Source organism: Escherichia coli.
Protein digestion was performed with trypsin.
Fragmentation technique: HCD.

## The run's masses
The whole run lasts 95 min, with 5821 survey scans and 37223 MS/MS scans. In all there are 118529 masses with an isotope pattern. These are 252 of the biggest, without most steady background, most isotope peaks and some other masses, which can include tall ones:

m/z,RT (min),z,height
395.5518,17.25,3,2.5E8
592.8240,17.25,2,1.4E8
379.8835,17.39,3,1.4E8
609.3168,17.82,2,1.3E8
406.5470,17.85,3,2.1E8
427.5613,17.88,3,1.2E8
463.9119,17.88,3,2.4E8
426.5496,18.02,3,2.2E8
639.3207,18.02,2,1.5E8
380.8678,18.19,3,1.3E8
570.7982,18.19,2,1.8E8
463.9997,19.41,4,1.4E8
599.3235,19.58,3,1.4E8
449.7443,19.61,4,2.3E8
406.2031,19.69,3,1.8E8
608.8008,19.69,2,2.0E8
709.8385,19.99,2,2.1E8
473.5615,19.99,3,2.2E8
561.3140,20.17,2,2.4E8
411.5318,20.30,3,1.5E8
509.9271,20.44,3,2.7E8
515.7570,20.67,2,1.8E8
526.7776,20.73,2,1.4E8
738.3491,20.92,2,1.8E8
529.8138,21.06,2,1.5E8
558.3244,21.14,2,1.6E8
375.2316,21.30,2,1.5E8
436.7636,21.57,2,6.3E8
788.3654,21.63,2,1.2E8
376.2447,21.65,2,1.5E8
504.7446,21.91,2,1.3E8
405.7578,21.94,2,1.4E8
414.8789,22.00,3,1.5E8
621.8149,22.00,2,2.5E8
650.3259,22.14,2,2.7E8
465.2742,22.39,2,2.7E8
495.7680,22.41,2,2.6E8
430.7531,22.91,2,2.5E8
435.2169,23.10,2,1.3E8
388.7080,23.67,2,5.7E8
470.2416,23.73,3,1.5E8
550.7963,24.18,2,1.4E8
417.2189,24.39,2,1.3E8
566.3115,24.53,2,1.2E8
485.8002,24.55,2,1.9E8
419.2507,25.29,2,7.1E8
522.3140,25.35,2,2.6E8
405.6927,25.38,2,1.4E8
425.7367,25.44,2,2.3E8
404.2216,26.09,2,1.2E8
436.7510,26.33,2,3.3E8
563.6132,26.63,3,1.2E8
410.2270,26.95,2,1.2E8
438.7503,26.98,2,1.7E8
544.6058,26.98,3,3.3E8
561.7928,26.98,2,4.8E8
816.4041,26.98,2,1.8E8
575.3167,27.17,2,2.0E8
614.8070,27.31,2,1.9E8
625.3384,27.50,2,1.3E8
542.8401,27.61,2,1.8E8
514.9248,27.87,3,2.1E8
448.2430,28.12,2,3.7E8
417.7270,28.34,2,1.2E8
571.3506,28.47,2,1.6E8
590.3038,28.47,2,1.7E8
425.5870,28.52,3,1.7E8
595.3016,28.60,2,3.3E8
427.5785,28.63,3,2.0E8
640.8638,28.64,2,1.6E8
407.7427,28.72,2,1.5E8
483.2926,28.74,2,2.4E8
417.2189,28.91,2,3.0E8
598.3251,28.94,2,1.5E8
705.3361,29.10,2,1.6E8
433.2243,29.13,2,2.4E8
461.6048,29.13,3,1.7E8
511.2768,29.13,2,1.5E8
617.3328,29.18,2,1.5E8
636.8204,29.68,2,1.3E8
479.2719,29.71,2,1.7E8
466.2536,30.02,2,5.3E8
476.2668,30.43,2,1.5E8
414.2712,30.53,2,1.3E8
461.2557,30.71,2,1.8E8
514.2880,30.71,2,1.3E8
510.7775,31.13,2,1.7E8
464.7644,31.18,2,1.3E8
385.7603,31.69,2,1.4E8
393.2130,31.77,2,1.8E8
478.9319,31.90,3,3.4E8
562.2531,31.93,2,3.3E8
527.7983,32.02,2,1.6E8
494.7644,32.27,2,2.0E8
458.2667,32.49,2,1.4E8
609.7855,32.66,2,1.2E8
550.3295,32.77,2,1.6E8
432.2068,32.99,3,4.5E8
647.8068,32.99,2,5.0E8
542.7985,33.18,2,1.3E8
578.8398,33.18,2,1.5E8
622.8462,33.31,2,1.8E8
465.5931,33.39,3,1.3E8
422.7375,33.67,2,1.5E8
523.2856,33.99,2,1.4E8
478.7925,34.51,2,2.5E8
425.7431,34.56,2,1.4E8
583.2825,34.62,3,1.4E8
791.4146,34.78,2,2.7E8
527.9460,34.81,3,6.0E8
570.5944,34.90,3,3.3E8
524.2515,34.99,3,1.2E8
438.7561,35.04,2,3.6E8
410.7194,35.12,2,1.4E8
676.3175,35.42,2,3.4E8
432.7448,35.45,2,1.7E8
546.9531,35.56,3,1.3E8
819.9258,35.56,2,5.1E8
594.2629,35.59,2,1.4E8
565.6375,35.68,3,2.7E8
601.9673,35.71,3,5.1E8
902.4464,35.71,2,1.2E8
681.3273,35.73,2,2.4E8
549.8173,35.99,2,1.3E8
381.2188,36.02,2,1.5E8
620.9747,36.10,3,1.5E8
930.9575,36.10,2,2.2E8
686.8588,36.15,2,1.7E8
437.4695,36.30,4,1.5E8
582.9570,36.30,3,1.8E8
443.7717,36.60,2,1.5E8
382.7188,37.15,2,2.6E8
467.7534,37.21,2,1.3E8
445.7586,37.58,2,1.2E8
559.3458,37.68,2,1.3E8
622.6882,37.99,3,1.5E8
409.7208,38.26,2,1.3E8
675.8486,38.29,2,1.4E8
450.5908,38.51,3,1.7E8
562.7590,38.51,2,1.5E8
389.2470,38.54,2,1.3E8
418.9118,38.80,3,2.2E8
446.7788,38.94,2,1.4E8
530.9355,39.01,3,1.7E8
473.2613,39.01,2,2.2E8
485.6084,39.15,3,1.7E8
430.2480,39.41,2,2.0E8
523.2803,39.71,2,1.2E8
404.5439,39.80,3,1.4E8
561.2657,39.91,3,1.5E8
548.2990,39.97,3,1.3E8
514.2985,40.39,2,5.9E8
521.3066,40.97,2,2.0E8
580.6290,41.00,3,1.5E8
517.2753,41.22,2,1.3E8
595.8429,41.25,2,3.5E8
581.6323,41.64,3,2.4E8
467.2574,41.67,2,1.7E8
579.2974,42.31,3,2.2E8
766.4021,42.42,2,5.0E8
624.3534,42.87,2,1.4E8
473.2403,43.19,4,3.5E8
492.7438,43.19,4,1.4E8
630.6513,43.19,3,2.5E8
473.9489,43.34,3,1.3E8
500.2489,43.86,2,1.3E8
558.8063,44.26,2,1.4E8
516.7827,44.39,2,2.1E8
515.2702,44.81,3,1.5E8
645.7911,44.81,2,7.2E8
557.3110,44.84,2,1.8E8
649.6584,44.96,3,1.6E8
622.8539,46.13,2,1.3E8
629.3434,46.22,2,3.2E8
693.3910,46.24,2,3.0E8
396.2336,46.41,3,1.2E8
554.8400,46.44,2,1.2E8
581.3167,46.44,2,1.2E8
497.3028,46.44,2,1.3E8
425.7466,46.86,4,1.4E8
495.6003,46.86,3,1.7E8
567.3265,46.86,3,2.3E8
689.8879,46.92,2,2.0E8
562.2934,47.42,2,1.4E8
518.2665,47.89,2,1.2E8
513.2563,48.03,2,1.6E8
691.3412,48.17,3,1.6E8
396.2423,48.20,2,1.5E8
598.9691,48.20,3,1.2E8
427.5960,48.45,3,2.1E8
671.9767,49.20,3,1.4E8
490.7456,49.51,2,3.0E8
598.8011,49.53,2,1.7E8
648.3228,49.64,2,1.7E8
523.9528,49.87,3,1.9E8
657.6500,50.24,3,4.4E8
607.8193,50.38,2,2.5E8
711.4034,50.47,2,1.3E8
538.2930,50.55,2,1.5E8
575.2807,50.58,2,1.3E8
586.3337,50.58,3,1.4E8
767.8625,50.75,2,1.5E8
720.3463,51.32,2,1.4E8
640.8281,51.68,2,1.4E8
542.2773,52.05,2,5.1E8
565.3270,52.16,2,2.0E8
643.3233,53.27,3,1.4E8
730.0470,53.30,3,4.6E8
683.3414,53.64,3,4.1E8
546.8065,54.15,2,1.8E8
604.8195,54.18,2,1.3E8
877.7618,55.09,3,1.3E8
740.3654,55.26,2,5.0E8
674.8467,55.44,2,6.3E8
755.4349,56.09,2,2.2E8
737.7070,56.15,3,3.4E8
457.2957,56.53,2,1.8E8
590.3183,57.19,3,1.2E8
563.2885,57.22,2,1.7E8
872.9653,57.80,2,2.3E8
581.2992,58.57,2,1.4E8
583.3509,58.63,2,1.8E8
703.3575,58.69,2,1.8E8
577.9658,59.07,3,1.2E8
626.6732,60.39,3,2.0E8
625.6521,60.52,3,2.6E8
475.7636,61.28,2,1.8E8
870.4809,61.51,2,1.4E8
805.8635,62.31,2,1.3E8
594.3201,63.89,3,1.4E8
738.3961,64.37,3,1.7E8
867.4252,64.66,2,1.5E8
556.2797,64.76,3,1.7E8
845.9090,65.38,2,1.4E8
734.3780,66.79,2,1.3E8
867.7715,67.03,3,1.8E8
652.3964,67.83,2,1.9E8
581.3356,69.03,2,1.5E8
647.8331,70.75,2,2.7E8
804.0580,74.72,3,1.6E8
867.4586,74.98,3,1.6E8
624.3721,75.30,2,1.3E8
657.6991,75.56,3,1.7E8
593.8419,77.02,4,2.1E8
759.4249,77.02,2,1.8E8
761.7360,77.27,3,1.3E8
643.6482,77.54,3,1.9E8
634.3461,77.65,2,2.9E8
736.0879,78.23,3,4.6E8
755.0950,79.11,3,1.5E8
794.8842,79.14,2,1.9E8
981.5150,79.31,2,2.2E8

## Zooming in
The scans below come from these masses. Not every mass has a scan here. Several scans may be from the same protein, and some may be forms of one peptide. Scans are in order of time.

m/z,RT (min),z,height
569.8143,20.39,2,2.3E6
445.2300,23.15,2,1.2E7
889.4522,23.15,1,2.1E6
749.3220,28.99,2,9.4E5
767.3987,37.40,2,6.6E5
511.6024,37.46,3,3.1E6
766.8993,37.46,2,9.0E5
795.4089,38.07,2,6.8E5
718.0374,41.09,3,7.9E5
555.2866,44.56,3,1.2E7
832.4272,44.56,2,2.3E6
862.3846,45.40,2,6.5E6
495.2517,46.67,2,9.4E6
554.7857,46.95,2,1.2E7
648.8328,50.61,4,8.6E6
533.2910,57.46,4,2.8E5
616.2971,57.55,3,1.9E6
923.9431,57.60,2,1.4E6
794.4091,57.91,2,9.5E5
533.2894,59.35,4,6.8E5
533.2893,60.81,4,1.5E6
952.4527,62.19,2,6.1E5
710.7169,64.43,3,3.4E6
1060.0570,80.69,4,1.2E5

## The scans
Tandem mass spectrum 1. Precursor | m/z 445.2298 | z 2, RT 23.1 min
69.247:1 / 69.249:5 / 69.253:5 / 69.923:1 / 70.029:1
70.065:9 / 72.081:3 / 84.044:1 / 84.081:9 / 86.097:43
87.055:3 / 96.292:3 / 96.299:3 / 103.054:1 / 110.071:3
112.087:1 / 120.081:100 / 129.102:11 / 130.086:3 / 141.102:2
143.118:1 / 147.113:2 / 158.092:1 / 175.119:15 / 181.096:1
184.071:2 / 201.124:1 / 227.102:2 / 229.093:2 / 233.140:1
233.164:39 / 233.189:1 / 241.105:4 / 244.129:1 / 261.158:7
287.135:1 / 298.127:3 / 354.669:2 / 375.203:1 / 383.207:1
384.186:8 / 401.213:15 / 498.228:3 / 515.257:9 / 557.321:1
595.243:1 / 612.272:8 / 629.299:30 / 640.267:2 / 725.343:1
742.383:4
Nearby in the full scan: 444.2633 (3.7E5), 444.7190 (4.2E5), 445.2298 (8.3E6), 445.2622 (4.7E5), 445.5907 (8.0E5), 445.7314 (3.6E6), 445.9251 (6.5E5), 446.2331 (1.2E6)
Peak annotations: Imm-P (70.065), Imm-E-H2O (84.044), Imm-L/I (86.097), Imm-N (87.055), Imm-R-NH3 (112.087), Imm-F (120.081), y1-NH3 (158.092), y1 (175.119), internal PE (227.102), internal NN (229.093), a2 (233.164), b2 (261.158), y2-NH3 (287.135), b3 (375.203), y3-H2O (383.207), y3-NH3 (384.186), y3 (401.213), y4-NH3 (498.228), y4 (515.257), y5-NH3 (612.272), y5 (629.299), y6 (742.383)
What it could be:
- FLNNPER, probability 99%

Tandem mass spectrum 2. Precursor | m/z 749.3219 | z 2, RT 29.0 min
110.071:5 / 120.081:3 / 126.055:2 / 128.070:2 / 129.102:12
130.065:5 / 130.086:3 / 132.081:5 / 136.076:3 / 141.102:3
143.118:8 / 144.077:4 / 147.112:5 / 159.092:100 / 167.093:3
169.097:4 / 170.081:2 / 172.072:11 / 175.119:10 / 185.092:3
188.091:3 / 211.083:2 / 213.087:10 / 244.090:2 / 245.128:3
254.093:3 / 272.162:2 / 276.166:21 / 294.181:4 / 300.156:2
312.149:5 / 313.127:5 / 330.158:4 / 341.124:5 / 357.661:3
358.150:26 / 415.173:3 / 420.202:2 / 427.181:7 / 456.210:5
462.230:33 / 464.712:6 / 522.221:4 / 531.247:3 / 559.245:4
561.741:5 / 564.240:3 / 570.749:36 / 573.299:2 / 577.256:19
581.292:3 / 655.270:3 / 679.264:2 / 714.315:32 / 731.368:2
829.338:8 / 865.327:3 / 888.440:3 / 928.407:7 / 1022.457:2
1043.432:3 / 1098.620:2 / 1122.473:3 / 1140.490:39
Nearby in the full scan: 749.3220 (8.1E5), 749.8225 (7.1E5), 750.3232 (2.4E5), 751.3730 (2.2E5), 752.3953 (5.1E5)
Peak annotations: Imm-H (110.071), a2 (144.077), Imm-W (159.092), b2 (172.072), y1 (175.119), internal PD-CO (185.092), internal PD (213.087), y2 (276.166), a3 (330.158), b3-NH3 (341.124), y6²⁺ (357.661), b3 (358.150), y7²⁺ (415.173), internal PDVD (427.181), y4 (462.230), y8²⁺ (464.712), y9²⁺ (522.221), y5-H2O (559.245), y10-H2O²⁺ (561.741), internal PDVDH (564.240), y10²⁺ (570.749), y5 (577.256), y11-NH3²⁺ (655.270), internal PDVDHN[+0.9840] (679.264), y6 (714.315), y7 (829.338), y8 (928.407), y9 (1043.432), y10-H2O (1122.473), y10 (1140.490)
What it could be:
- NGWPDVDHN[+0.9840]GETR, probability 99%

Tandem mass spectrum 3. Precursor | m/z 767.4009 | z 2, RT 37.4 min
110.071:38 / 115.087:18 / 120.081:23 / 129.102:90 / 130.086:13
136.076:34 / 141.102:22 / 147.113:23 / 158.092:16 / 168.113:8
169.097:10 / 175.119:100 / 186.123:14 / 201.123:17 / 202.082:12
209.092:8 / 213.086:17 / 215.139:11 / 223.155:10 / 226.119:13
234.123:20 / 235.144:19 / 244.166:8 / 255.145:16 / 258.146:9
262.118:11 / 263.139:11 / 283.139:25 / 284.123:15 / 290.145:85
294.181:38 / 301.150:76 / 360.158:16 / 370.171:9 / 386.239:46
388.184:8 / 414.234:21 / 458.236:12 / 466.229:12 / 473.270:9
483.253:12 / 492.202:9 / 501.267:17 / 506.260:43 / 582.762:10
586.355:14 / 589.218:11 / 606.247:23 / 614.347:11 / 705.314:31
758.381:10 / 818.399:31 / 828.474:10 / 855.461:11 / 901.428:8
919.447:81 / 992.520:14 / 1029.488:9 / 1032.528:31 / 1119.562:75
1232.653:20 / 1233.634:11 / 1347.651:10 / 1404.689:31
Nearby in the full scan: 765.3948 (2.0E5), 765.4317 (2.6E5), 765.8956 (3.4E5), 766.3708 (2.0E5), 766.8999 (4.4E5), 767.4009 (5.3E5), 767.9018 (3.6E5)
Peak annotations: y1-NH3 (158.092), b2-H2O (168.113), b2-NH3 (169.097), y1 (175.119), b2 (186.123), internal IS (201.123), internal NS (202.082), internal IT (215.139), b3-H2O (283.139), b3-NH3 (284.123), y2 (290.145), b3 (301.150), a4 (386.239), b4 (414.234), a5 (473.270), b5-H2O (483.253), y4 (492.202), b5 (501.267), a6 (586.355), y5-NH3 (589.218), y5 (606.247), b6 (614.347), y6 (705.314), precursor-NH3²⁺ (758.381), y7 (818.399), b8 (828.474), y8-H2O (901.428), y8 (919.447), y9 (1032.528), y10 (1119.562), y11 (1232.653), y13 (1404.689)
What it could be:
- KGDISITLVNSDDR via the M+1 peak, probability 99%

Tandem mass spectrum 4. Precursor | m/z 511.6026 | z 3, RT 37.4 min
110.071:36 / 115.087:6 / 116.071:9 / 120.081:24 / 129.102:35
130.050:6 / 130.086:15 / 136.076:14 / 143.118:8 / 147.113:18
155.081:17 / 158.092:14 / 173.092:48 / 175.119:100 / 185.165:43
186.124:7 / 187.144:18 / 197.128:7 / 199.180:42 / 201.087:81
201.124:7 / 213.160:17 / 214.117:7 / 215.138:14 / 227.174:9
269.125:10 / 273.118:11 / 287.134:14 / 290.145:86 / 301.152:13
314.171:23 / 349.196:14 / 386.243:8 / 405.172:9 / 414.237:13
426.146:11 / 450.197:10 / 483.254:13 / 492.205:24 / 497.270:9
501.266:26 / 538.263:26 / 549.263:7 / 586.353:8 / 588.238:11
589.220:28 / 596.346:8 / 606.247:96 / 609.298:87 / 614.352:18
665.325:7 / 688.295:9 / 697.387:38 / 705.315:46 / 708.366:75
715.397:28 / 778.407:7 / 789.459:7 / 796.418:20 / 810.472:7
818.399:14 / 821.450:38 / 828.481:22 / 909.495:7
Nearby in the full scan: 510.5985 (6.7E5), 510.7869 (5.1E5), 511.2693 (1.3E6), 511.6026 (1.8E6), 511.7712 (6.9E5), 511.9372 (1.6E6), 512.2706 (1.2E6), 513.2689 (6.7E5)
Peak annotations: y1-NH3 (158.092), y1 (175.119), internal LV-CO (185.165), b2 (186.124), internal IT-CO (187.144), internal IT-H2O (197.128), internal IS (201.124), internal LV (213.160), internal VN (214.117), internal IT (215.138), y2-NH3 (273.118), y2 (290.145), b3 (301.152), b7-H2O²⁺ (349.196), y3 (405.172), b4 (414.237), b5-H2O (483.254), y4 (492.205), b5 (501.266), a6 (586.353), y5-H2O (588.238), y5-NH3 (589.220), b6-H2O (596.346), y5 (606.247), b6 (614.352), y6-NH3 (688.295), b7-H2O (697.387), y6 (705.315), b7 (715.397), b8-H2O (810.472), y7 (818.399), b8 (828.481)
What it could be:
- KGDISITLVNSDDR, probability 99%
Probable second peptide in the scan: AEIVASFER/2 at m/z 511.27, with b2 (201.087), b3 (314.171), y4 (538.263), y5 (609.298), y6 (708.366), y7 (821.450)

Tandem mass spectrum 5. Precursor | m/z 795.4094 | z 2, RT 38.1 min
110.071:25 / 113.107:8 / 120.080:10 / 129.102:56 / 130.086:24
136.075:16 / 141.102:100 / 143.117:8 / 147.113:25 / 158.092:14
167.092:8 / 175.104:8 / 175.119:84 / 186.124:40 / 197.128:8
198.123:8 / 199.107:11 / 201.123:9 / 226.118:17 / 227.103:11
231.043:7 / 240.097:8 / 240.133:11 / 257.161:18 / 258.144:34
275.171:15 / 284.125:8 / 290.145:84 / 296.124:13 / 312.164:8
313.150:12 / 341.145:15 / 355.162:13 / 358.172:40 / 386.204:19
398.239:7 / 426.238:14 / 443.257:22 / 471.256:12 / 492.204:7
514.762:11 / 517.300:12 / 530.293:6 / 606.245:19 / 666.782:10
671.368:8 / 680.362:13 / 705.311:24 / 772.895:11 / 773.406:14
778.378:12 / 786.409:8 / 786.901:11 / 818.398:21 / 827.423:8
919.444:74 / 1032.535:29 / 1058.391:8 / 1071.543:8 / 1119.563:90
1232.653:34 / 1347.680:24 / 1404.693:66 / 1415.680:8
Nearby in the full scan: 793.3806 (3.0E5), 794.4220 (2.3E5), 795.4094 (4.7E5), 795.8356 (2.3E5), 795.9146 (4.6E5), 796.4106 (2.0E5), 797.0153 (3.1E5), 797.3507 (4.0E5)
Compared with scan 4, the neutral mass is about 57.02 Da heavier. Shared peaks include scan 4's y1, y2, y4, y5, y6 and y7. Moved by the same mass: that scan's b3 to 358.172, b4 to 471.256, b6 to 671.368.
Peak annotations: y1-NH3 (158.092), y1 (175.119), b1 (186.124), internal IS (201.123), b2-NH3 (226.118), y2 (290.145), b3-NH3 (341.145), b3 (358.172), b8²⁺ (443.257), b4 (471.256), y4 (492.204), y5 (606.245), b6 (671.368), y6 (705.311), precursor-H2O²⁺ (786.409), precursor-NH3²⁺ (786.901), y7 (818.398), y8 (919.444), y9 (1032.535), y10 (1119.563), y11 (1232.653), y12 (1347.680), y13 (1404.693), b13 (1415.680)
What it could be:
- [+57.0215]-KGDISITLVNSDDR, probability 85%

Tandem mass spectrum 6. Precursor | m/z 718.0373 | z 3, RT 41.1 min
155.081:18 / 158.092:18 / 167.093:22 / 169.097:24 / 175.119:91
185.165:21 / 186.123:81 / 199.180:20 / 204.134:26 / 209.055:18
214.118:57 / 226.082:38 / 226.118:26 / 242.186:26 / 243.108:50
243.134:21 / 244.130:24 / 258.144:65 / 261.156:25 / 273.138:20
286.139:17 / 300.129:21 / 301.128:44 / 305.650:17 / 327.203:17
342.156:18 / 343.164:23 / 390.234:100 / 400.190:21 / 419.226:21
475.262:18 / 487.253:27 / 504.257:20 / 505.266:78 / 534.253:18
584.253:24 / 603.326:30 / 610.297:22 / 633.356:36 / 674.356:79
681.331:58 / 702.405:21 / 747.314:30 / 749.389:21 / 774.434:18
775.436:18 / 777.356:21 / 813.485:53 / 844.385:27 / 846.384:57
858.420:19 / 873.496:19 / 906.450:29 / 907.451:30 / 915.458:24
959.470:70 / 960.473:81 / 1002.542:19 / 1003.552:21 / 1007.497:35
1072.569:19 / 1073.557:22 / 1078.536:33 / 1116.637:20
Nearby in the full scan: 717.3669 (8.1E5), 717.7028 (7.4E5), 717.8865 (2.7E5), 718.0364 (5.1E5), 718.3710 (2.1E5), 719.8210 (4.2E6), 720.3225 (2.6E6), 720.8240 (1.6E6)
Peak annotations: b2-NH3 (226.082), b2 (243.108), y5-H2O²⁺ (244.130), b3 (300.129), internal GFH (342.156), y4 (390.234), y5-H2O (487.253), y10²⁺ (504.257), y5 (505.266), b5 (584.253), y6 (633.356), b6 (747.314), b7 (846.384), y9 (906.450), y9 iso1 (907.451), b17-H2O²⁺ (915.458), b8 (959.470), b8 iso1 (960.473), y10 (1007.497), b9 (1072.569), y11 (1078.536)
What it could be:
- NQGFHYVLIATGTDKN[+0.9840]SGVK via the M+2 peak, probability 70%

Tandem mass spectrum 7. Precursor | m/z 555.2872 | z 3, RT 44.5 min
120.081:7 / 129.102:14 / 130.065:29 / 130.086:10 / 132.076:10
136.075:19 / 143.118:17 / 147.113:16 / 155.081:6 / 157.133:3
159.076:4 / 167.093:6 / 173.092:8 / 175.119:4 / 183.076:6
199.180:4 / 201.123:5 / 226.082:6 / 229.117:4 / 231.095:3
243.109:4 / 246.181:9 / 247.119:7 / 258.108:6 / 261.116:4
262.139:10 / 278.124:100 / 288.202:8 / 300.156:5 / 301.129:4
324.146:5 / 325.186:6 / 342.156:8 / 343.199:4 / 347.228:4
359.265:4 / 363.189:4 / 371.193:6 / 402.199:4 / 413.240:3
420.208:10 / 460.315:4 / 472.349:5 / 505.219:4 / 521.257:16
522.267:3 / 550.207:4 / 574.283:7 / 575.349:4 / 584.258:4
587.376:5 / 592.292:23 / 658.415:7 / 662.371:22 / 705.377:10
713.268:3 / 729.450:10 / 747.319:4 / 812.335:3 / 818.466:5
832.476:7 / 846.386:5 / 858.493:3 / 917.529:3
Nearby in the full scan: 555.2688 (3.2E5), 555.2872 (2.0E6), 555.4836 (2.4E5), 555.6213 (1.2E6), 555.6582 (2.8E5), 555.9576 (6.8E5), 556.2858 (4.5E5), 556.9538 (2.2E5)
Peak annotations: Imm-F (120.081), y1-H2O (129.102), y1-NH3 (130.086), Imm-Y (136.075), y1 (147.113), y3-H2O²⁺ (173.092), b2-NH3 (226.082), b2 (243.109), y2 (262.139), internal GFH (342.156), internal IATG (343.199), y3 (363.189), y4-H2O (402.199), y4 (420.208), internal GFHY (505.219), y5 (521.257), y6-H2O (574.283), b5 (584.258), y6 (592.292), y7 (705.377), b6 (747.319), y8 (818.466), b7 (846.386), y9 (917.529)
What it could be:
- NQGFHYVLIATGTDK, probability 99%

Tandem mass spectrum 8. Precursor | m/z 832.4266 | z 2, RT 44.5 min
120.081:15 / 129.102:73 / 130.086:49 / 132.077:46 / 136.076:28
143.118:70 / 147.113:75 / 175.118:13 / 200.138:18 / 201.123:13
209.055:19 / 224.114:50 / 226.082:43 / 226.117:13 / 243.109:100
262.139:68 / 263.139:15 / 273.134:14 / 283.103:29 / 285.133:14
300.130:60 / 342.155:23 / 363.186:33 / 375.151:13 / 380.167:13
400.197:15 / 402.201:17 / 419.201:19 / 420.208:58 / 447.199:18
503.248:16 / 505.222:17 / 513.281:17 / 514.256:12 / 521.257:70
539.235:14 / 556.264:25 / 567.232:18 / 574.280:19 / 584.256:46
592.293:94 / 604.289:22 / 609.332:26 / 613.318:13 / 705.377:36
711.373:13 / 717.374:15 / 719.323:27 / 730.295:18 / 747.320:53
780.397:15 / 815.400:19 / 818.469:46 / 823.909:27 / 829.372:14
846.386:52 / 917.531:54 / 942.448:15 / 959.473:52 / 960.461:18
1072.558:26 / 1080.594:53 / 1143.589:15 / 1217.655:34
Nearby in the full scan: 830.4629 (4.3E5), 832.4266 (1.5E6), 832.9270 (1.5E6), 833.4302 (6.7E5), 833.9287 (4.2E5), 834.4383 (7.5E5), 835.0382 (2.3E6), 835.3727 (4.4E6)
The same neutral mass as scan 7, in a different charge state and at about the same time. Shared peaks include that scan's y2, y3, y4, y5, y6, y7, y8 and y9.
Peak annotations: Imm-F (120.081), y1-H2O (129.102), y1-NH3 (130.086), Imm-Y (136.076), y1 (147.113), b2-NH3 (226.082), b2 (243.109), y2 (262.139), internal YV (263.139), b3-NH3 (283.103), internal FH (285.133), b3 (300.130), internal GFH (342.155), y3 (363.186), internal TGTD (375.151), internal HYV (400.197), y4-H2O (402.201), a4 (419.201), y4 (420.208), b4 (447.199), y5-H2O (503.248), internal GFHY (505.222), internal HYVL (513.281), y5 (521.257), a5 (556.264), b5-NH3 (567.232), y6-H2O (574.280), b5 (584.256), y6 (592.293), y11²⁺ (609.332), y7 (705.377), y13²⁺ (711.373), a6 (719.323), b6-NH3 (730.295), b6 (747.320), y8 (818.469), precursor-NH3²⁺ (823.909), b7 (846.386), y9 (917.531), b8-NH3 (942.448), b8 (959.473), b9 (1072.558), y10 (1080.594), b10 (1143.589), y11 (1217.655)
What it could be:
- NQGFHYVLIATGTDK, probability 99%

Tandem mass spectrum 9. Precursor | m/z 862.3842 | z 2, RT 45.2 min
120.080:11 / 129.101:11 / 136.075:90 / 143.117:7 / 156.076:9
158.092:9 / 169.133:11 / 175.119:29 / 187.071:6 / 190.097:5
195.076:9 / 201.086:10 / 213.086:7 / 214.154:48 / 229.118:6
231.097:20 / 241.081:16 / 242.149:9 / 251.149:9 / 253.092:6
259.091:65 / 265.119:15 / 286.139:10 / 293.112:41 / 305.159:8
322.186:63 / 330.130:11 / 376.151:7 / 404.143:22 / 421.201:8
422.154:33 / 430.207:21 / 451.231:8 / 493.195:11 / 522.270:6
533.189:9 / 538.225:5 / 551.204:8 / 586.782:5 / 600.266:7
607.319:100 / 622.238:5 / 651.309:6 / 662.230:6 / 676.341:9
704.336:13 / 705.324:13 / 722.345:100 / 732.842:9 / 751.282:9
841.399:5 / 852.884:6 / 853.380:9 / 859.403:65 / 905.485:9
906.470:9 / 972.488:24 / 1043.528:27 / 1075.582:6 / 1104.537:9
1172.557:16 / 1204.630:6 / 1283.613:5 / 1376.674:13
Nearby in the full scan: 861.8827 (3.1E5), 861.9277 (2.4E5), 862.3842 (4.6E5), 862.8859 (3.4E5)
Peak annotations: Imm-F (120.080), Imm-Y (136.075), y1-NH3 (158.092), y1 (175.119), internal EA (201.086), internal VE (229.118), a2 (231.097), b2-H2O (241.081), internal LH (251.149), internal HD (253.092), b2 (259.091), internal EY-CO (265.119), internal GVE (286.139), internal EY (293.112), y2-NH3 (305.159), y2 (322.186), internal EEA (330.130), b3-H2O (404.143), y7-H2O²⁺ (421.201), b3 (422.154), y7²⁺ (430.207), y3 (451.231), internal YEEA (493.195), y9²⁺ (522.270), b4-H2O (533.189), b4 (551.204), y10²⁺ (586.782), y5 (607.319), y11²⁺ (651.309), b5-H2O (662.230), y6-H2O (704.336), y6-NH3 (705.324), y6 (722.345), y12²⁺ (732.842), b6 (751.282), y7-H2O (841.399), precursor-H2O²⁺ (852.884), precursor-NH3²⁺ (853.380), y7 (859.403), y8 (972.488), y9 (1043.528), y10 (1172.557), y11-H2O (1283.613)
What it could be:
- EEYEEALHDGVEFR via the M+1 peak, probability 99%

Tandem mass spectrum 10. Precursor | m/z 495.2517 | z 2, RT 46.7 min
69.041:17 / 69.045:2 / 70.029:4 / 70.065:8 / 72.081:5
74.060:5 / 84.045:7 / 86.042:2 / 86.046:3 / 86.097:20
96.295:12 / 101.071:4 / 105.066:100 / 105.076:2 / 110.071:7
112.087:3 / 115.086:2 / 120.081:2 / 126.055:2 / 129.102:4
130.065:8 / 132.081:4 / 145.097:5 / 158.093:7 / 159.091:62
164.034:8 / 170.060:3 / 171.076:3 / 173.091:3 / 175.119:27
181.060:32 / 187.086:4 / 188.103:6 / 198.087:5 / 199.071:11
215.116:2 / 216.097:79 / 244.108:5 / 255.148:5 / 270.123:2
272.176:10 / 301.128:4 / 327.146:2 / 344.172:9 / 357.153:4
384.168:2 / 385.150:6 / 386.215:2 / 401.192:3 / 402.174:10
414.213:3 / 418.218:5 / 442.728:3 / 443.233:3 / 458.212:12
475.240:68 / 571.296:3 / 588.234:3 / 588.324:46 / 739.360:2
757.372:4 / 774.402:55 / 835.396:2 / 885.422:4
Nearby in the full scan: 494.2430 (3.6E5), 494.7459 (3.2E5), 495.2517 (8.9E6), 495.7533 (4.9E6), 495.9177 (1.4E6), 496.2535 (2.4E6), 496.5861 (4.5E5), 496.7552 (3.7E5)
Peak annotations: Imm-Q-NH3 (84.045), Imm-L/I (86.097), Imm-Q (101.071), Imm-R-NH3 (112.087), y1-NH3 (158.093), Imm-W (159.091), y1 (175.119), a2 (188.103), b2-H2O (198.087), b2-NH3 (199.071), b2 (216.097), internal GW (244.108), internal GGW (301.128), y2-NH3 (344.172), b3-H2O (384.168), b3-NH3 (385.150), y3-NH3 (401.192), b3 (402.174), internal WLGG (414.213), y3 (418.218), y4-NH3 (458.212), y4 (475.240), y5-NH3 (571.296), y5 (588.324), y6-NH3 (757.372), y6 (774.402)
What it could be:
- SQWLGGWR, probability 99%

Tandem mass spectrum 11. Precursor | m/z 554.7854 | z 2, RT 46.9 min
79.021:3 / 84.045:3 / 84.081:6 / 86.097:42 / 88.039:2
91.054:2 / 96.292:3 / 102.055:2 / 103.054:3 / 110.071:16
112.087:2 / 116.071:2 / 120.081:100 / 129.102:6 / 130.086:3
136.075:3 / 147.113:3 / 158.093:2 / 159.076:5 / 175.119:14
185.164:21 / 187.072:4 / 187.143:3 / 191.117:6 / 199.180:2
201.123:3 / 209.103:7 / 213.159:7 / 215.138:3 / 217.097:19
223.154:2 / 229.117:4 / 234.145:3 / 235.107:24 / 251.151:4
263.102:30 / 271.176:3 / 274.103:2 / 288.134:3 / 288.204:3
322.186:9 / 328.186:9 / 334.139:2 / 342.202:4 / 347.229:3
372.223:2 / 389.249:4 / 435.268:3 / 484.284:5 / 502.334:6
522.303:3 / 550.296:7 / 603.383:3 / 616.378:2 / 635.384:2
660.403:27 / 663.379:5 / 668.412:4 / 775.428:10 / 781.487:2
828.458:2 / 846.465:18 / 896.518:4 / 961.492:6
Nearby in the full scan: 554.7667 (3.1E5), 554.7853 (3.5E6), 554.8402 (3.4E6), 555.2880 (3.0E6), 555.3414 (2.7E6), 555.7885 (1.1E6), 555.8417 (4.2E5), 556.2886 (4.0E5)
Peak annotations: Imm-L/I (86.097), Imm-D (88.039), Imm-R-NH3 (112.087), Imm-F (120.081), y1-NH3 (158.093), internal GT (159.076), y1 (175.119), internal DA (187.072), internal TL-CO (187.143), internal TL (215.138), a2 (235.107), b2 (263.102), y2-NH3 (271.176), internal DGT (274.103), y2 (288.204), b3 (334.139), y3-NH3 (372.223), y3 (389.249), y4 (502.334), y5 (603.383), y6 (660.403), y7 (775.428), y8-H2O (828.458), y8 (846.465), y9 (961.492)
What it could be:
- FDADGTLTLR, probability 99%
Probable second peptide in the scan: VLDLIAHISK/2 at m/z 554.84, with y1 (147.113), b2 (213.159), y2 (234.145), b3 (328.186), y3 (347.229), y4 (484.284), y6 (668.412), y7 (781.487), y8 (896.518)

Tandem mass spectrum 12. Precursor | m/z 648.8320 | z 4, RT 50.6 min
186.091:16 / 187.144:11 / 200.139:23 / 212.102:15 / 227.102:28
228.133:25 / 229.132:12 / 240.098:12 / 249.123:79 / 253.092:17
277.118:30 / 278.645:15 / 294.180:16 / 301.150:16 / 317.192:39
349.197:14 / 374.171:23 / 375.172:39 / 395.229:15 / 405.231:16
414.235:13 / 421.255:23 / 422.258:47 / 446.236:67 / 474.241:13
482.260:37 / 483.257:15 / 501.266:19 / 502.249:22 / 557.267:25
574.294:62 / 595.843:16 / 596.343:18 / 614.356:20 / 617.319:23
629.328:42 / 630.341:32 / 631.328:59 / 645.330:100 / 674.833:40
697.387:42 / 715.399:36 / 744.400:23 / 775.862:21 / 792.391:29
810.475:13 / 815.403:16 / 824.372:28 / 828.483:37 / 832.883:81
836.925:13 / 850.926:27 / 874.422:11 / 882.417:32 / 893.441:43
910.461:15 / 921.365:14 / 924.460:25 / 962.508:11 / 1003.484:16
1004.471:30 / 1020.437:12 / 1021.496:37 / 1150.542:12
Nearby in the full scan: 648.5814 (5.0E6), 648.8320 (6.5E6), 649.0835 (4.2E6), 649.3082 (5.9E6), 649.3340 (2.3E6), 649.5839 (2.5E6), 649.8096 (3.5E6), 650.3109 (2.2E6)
Peak annotations: y2-NH3 (229.132), y5-H2O²⁺ (278.645), b3 (301.150), y3 (317.192), b7-H2O²⁺ (349.197), b4 (414.235), y4 (446.236), b5-H2O (483.257), b5 (501.266), y5-NH3 (557.267), y5 (574.294), b6-H2O (596.343), b6 (614.356), y11²⁺ (617.319), y6 (645.330), y12²⁺ (674.833), b7-H2O (697.387), b7 (715.399), y7 (744.400), y14²⁺ (775.862), b8-H2O (810.475), b15²⁺ (815.403), y15-NH3²⁺ (824.372), b8 (828.483), y15²⁺ (832.883), b16²⁺ (850.926), y16²⁺ (882.417), b17²⁺ (924.460), y9 (962.508)
What it could be:
- KGDISITLVNSDDRDAFVAQEAAR via the M+1 peak, probability 99%

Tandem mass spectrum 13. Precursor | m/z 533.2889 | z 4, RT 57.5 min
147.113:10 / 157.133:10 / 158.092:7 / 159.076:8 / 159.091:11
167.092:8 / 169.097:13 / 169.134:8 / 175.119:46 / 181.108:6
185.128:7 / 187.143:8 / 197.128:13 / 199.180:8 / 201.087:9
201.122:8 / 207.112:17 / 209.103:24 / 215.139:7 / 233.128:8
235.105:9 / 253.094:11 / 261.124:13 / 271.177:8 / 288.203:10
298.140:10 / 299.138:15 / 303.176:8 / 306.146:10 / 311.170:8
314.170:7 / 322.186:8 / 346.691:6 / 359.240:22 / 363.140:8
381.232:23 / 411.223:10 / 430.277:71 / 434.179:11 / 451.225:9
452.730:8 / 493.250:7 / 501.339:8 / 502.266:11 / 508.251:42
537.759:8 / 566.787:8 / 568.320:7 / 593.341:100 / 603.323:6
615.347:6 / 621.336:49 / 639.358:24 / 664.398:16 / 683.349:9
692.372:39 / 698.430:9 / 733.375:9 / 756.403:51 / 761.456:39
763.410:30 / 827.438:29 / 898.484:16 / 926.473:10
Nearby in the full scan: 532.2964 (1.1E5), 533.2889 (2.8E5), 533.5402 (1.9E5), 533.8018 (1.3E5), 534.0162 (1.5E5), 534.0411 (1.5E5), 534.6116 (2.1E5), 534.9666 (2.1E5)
Peak annotations: y1 (147.113), b4 (411.223), y5 (568.320), y6 (639.358), y12²⁺ (683.349)
What it could be:
- IPAELIQHDIDFVAAH[+57.0215]GVK, probability 35%

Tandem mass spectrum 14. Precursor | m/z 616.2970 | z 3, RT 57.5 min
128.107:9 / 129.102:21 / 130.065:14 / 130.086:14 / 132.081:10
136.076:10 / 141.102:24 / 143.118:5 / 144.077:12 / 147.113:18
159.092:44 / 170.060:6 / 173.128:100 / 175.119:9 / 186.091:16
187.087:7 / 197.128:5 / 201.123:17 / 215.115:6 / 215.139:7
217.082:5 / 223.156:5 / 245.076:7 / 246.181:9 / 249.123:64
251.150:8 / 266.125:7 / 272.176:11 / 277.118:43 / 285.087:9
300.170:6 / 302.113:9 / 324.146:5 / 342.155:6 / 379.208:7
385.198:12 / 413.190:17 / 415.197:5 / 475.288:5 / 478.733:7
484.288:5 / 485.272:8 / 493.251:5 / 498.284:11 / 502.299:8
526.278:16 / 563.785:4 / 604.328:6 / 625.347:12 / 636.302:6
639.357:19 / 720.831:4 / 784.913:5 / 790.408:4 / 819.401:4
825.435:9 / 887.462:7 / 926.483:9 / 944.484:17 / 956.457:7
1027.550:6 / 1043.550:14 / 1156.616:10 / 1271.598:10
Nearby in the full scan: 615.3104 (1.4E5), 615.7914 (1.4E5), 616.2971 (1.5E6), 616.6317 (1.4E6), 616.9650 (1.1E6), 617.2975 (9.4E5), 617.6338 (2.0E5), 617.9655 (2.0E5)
Peak annotations: y1-H2O (129.102), y1-NH3 (130.086), y1 (147.113), Imm-W (159.092), y2 (246.181), a2 (249.123), b2 (277.118), internal LWD (415.197), y4-H2O (484.288), y4-NH3 (485.272), internal HQQV (493.251), y4 (502.299), y10²⁺ (636.302), y5 (639.357), y11-NH3²⁺ (720.831), y6 (825.435), y7 (926.483), y10 (1271.598)
What it could be:
- FELWDETTWHQQVK, probability 99%

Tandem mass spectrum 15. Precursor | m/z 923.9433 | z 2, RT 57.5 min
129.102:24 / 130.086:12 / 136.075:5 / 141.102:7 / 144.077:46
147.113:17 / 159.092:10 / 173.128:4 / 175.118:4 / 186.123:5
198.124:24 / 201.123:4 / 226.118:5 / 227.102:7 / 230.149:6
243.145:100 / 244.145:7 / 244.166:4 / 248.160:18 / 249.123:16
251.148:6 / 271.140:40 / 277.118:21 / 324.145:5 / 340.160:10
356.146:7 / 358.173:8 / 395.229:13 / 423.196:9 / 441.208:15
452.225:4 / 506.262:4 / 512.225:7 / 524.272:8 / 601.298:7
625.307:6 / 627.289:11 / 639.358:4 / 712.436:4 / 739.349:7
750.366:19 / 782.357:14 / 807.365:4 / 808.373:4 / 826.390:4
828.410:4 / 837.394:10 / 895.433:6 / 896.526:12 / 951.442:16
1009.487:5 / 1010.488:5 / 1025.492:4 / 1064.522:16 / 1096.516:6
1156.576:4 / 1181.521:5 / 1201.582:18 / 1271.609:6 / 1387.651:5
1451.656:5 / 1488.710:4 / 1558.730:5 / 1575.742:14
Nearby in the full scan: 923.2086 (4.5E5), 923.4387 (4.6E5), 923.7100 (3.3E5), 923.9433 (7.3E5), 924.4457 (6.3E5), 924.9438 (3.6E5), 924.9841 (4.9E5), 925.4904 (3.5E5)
Same neutral mass as scan 14, in a different charge state and at about the same time. Shared peaks include scan 14's b2, y1, y5 and y10.
Peak annotations: y1-H2O (129.102), y1-NH3 (130.086), y1 (147.113), Imm-W (159.092), a2 (249.123), b2 (277.118), y5 (639.358), y9 (1156.576), y10 (1271.609)
What it could be:
- FELWDETTWHQQVK, probability 90%

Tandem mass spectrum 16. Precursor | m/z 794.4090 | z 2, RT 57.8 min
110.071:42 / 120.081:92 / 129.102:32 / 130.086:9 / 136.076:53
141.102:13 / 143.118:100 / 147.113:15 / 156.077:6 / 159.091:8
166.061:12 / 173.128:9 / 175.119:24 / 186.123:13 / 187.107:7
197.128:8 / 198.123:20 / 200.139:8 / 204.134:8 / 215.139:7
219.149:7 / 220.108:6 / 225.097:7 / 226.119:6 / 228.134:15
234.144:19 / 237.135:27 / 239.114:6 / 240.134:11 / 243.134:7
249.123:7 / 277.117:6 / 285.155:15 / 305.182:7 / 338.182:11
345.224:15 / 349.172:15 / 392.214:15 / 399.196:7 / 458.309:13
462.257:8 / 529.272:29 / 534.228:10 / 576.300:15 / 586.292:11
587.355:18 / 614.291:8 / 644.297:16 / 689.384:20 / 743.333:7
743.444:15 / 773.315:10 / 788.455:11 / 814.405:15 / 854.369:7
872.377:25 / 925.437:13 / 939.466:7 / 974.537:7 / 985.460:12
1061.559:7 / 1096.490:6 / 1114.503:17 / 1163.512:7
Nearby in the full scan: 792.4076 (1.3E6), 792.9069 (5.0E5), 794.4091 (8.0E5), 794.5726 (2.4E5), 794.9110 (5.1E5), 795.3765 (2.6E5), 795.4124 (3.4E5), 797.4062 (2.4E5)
Peak annotations: y1-H2O (129.102), y1-NH3 (130.086), a1 (143.118), y1 (147.113), Imm-W (159.091), y2 (234.144), b2 (285.155), y3 (349.172), b3 (399.196), y4 (462.257), y5 (576.300), a5 (586.292), b5 (614.291), y6 (689.384), y7 (788.455), y8 (974.537), y9 (1061.559)
What it could be:
- [+57.0215]-LNNQSWVLNIDSK, probability 70%

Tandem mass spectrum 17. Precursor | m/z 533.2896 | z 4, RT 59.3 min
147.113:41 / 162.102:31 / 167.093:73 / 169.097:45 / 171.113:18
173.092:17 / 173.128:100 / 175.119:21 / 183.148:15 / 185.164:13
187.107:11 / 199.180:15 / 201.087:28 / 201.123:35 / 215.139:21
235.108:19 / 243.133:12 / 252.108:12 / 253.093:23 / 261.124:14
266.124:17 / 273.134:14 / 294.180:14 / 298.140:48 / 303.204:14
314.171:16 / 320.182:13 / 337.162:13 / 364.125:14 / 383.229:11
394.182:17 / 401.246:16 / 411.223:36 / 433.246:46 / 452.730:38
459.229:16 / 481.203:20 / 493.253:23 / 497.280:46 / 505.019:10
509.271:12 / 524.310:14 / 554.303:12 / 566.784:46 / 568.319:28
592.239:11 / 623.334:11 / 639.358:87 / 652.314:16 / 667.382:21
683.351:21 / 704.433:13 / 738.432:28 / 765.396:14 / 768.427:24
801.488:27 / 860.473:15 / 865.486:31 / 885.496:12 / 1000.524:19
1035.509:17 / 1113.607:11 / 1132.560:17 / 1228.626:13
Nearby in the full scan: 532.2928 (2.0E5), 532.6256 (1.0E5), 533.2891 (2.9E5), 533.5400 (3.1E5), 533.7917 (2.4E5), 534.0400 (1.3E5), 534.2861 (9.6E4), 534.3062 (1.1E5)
Peak annotations: y1 (147.113), a2 (183.148), internal PAE (298.140), y3 (303.204), internal AEL (314.171), y6²⁺ (320.182), internal AAH[+57.0215] (337.162), a4 (383.229), internal AAH[+57.0215]G (394.182), b4 (411.223), internal HDID (481.203), y4 (497.280), y18⁴⁺ (505.019), b9²⁺ (509.271), b5 (524.310), y5 (568.319), b11²⁺ (623.334), y6 (639.358), y12²⁺ (683.351), y7 (738.432), y15²⁺ (860.473), y8 (885.496), y9 (1000.524), y10 (1113.607), y11 (1228.626)
What it could be:
- IPAELIQHDIDFVAAH[+57.0215]GVK, probability 70%

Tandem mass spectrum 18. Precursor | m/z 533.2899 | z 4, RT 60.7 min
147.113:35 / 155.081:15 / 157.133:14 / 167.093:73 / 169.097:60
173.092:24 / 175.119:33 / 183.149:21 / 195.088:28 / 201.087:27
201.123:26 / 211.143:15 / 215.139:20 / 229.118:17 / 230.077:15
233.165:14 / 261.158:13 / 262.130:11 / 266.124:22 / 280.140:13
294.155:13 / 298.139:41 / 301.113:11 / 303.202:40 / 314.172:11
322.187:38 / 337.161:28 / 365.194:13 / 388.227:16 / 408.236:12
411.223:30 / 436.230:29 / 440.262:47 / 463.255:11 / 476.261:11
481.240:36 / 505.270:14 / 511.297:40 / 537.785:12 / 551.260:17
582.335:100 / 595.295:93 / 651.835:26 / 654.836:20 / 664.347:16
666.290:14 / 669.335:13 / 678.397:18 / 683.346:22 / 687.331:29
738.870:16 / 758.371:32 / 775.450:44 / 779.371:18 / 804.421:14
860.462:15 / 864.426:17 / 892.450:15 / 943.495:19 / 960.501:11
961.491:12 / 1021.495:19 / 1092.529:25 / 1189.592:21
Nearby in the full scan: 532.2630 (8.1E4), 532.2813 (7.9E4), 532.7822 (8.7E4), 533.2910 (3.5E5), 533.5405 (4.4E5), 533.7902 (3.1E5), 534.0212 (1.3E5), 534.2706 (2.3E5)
Peak annotations: y1 (147.113), a2 (183.149), b2 (211.143), internal AHG (266.124), internal AAH (280.140), internal HGV (294.155), internal PAE (298.139), y3 (303.202), internal AEL (314.172), internal AAHG (337.161), internal AHGV (365.194), b4 (411.223), internal IQH[+57.0215] (436.230), y4 (440.262), y5 (511.297), b9²⁺ (537.785), internal IQH[+57.0215]D (551.260), y6 (582.335), b11²⁺ (651.835), y12²⁺ (683.346), y13-NH3²⁺ (738.870), y15²⁺ (860.462), y9 (943.495), y17²⁺ (960.501)
What it could be:
- IPAELIQH[+57.0215]DIDFVAAHGVK, probability 60%
- IPAELIQHD[+57.0215]IDFVAAHGVK, probability 10%
Same sequence; the site is what is uncertain.

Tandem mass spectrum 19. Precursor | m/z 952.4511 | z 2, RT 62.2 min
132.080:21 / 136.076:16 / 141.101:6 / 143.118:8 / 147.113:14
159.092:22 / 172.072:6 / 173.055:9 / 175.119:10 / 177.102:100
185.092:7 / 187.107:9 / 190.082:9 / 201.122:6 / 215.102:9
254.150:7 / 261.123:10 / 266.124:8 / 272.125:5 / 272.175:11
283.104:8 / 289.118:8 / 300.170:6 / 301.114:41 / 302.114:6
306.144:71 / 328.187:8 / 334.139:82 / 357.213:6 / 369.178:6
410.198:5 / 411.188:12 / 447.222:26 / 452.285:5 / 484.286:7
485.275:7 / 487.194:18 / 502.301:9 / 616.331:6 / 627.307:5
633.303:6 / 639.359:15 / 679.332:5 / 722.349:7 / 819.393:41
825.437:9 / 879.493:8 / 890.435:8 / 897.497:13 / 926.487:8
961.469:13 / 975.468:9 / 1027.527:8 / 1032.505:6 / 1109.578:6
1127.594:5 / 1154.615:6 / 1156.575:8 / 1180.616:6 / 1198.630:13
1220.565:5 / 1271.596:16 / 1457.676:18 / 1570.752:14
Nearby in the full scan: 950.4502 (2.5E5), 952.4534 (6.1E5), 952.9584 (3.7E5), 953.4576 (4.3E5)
Compared with scan 15, the neutral mass is about 57.02 Da heavier. Shared peaks include scan 15's y1, y5, y9 and y10. Shifted by that mass: scan 15's b2 to 334.139.
Peak annotations: y1 (147.113), Imm-W (159.092), a1 (177.102), internal HQ (266.124), internal LW-CO (272.175), internal LW (300.170), internal WD (302.114), a2 (306.144), b2 (334.139), y3-NH3 (357.213), b3 (447.222), y4-H2O (484.286), y4-NH3 (485.275), y4 (502.301), y10-H2O²⁺ (627.307), b4 (633.303), y5 (639.359), y6 (825.437), y7 (926.487), y8 (1027.527), y9 (1156.575), y10 (1271.596), y11 (1457.676), y12 (1570.752)
What it could be:
- [+57.0215]-FELWDETTWHQQVK, probability 70%

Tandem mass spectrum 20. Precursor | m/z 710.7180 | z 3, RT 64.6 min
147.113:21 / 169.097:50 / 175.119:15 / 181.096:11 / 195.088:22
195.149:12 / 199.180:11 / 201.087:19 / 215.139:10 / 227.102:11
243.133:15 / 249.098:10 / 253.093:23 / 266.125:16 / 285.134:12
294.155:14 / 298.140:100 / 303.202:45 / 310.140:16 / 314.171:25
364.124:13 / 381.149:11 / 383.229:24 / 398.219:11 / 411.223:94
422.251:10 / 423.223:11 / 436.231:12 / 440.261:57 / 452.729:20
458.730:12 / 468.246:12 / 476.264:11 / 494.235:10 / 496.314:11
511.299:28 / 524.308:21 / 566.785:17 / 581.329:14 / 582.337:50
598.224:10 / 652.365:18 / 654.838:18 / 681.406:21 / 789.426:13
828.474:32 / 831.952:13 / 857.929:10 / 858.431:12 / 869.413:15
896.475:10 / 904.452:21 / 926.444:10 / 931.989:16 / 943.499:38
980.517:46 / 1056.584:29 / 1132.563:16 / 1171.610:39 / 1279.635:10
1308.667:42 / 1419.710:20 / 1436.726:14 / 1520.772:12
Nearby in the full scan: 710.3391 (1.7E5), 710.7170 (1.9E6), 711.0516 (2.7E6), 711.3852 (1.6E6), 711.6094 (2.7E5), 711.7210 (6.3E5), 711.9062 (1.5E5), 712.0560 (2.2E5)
Peak annotations: y1 (147.113), internal PA (169.097), internal HG (195.088), internal AE (201.087), internal EL-CO (215.139), internal EL (243.133), internal HD (253.093), internal QH (266.125), internal HGV (294.155), internal PAE (298.140), y3 (303.202), internal AEL (314.171), internal QHD (381.149), internal PAEL (411.223), y4-H2O (422.251), y4 (440.261), b4 (468.246), internal IQHD (494.235), y5 (511.299), internal PAELI (524.308), b5 (581.329), y6 (582.337), internal PAELIQ (652.365), y12²⁺ (654.838), y7 (681.406), y8 (828.474), y15²⁺ (831.952), y16²⁺ (896.475), y17²⁺ (931.989), y9 (943.499), y18²⁺ (980.517), y10 (1056.584), y11 (1171.610), y12 (1308.667), y13-NH3 (1419.710), y13 (1436.726)
What it could be:
- [+57.0215]-IPAELIQHDIDFVAAHGVK, probability 75%

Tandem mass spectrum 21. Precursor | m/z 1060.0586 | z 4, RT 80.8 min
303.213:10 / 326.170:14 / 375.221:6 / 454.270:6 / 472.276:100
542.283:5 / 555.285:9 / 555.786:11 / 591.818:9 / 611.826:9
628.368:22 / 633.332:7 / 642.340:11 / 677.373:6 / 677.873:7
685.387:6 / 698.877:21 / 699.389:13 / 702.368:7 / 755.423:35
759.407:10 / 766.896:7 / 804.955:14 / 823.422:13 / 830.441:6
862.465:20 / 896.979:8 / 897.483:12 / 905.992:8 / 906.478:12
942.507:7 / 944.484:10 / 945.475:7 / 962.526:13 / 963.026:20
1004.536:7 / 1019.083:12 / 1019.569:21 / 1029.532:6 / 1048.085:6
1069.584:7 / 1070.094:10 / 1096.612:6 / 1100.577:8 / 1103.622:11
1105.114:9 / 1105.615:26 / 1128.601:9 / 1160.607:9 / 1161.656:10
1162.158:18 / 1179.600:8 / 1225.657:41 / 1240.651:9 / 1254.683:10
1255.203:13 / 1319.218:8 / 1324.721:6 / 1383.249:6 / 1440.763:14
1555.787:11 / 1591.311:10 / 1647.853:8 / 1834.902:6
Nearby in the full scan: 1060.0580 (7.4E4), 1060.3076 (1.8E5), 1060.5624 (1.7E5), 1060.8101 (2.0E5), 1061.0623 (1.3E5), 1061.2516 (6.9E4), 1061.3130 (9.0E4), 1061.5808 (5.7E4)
Peak annotations: internal PVE (326.170), y3 (375.221), y4-H2O (454.270), y4 (472.276), b9²⁺ (542.283), b10²⁺ (591.818), y6 (628.368), b11-H2O²⁺ (633.332), b11²⁺ (642.340), b12²⁺ (698.877), b13²⁺ (755.423), y7 (759.407), b14²⁺ (804.955), y8 (830.441), b15²⁺ (862.465), b16-H2O²⁺ (896.979), b16-NH3²⁺ (897.483), b16²⁺ (905.992), y9 (944.484), b17²⁺ (962.526), b17²⁺ iso1 (963.026), b18²⁺ (1019.083), b19²⁺ (1069.584), b19²⁺ iso1 (1070.094), b20-NH3²⁺ (1096.612), b20²⁺ (1105.114), y11 (1128.601), b21²⁺ (1161.656), b21²⁺ iso1 (1162.158), b23²⁺ (1254.683)
What it could be:
- RRPVETNETVTLLVDSLITAIGEQQDTEALNAMGVPLDK, probability 99%

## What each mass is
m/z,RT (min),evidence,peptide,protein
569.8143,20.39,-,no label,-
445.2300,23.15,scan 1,FLNNPER,ygfK
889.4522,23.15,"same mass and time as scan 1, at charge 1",FLNNPER,ygfK
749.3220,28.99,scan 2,NGWPDVDHN[+0.9840]GETR,ygfK
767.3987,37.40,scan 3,KGDISITLVNSDDR via the M+1 peak,ygfK
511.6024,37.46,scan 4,KGDISITLVNSDDR,ygfK
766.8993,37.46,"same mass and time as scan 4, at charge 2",KGDISITLVNSDDR,ygfK
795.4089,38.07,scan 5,[+57.0215]-KGDISITLVNSDDR,ygfK
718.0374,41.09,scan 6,NQGFHYVLIATGTDKN[+0.9840]SGVK via the M+2 peak (uncertain),"ygfK, if the peptide is right"
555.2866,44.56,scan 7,NQGFHYVLIATGTDK,ygfK
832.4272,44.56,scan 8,NQGFHYVLIATGTDK,ygfK
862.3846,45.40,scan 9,EEYEEALHDGVEFR via the M+1 peak,ygfK
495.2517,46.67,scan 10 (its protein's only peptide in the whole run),SQWLGGWR,rmf (rests on one peptide)
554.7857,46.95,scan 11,FDADGTLTLR,ygfK
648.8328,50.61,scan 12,KGDISITLVNSDDRDAFVAQEAAR via the M+1 peak,ygfK
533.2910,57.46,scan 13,IPAELIQHDIDFVAAH[+57.0215]GVK (only a guess),"ygfK, if the peptide is right"
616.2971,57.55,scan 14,FELWDETTWHQQVK,mraZ
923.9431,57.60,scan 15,FELWDETTWHQQVK,mraZ
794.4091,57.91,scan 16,[+57.0215]-LNNQSWVLNIDSK (uncertain),"ygfK, if the peptide is right"
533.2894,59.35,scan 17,IPAELIQHDIDFVAAH[+57.0215]GVK (uncertain),"ygfK, if the peptide is right"
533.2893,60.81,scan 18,IPAELIQH[+57.0215]DIDFVAAHGVK (uncertain),"ygfK, if the peptide is right"
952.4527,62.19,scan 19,[+57.0215]-FELWDETTWHQQVK (uncertain),"mraZ, if the peptide is right"
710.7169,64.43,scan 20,[+57.0215]-IPAELIQHDIDFVAAHGVK (uncertain),"ygfK, if the peptide is right"
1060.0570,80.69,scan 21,RRPVETNETVTLLVDSLITAIGEQQDTEALNAMGVPLDK,ygfK

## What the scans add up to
- Scans 1, 2, 3, 4, 5, 7, 8, 9, 11, 12 and 21: 8 peptides of Putative oxidoreductase YgfK (ygfK, Q46811). These scans cover residues 632-646, 722-752, 765-816 and 874-897 of its 1032 residues. Scans 6, 13, 16, 17, 18 and 20 may belong here too.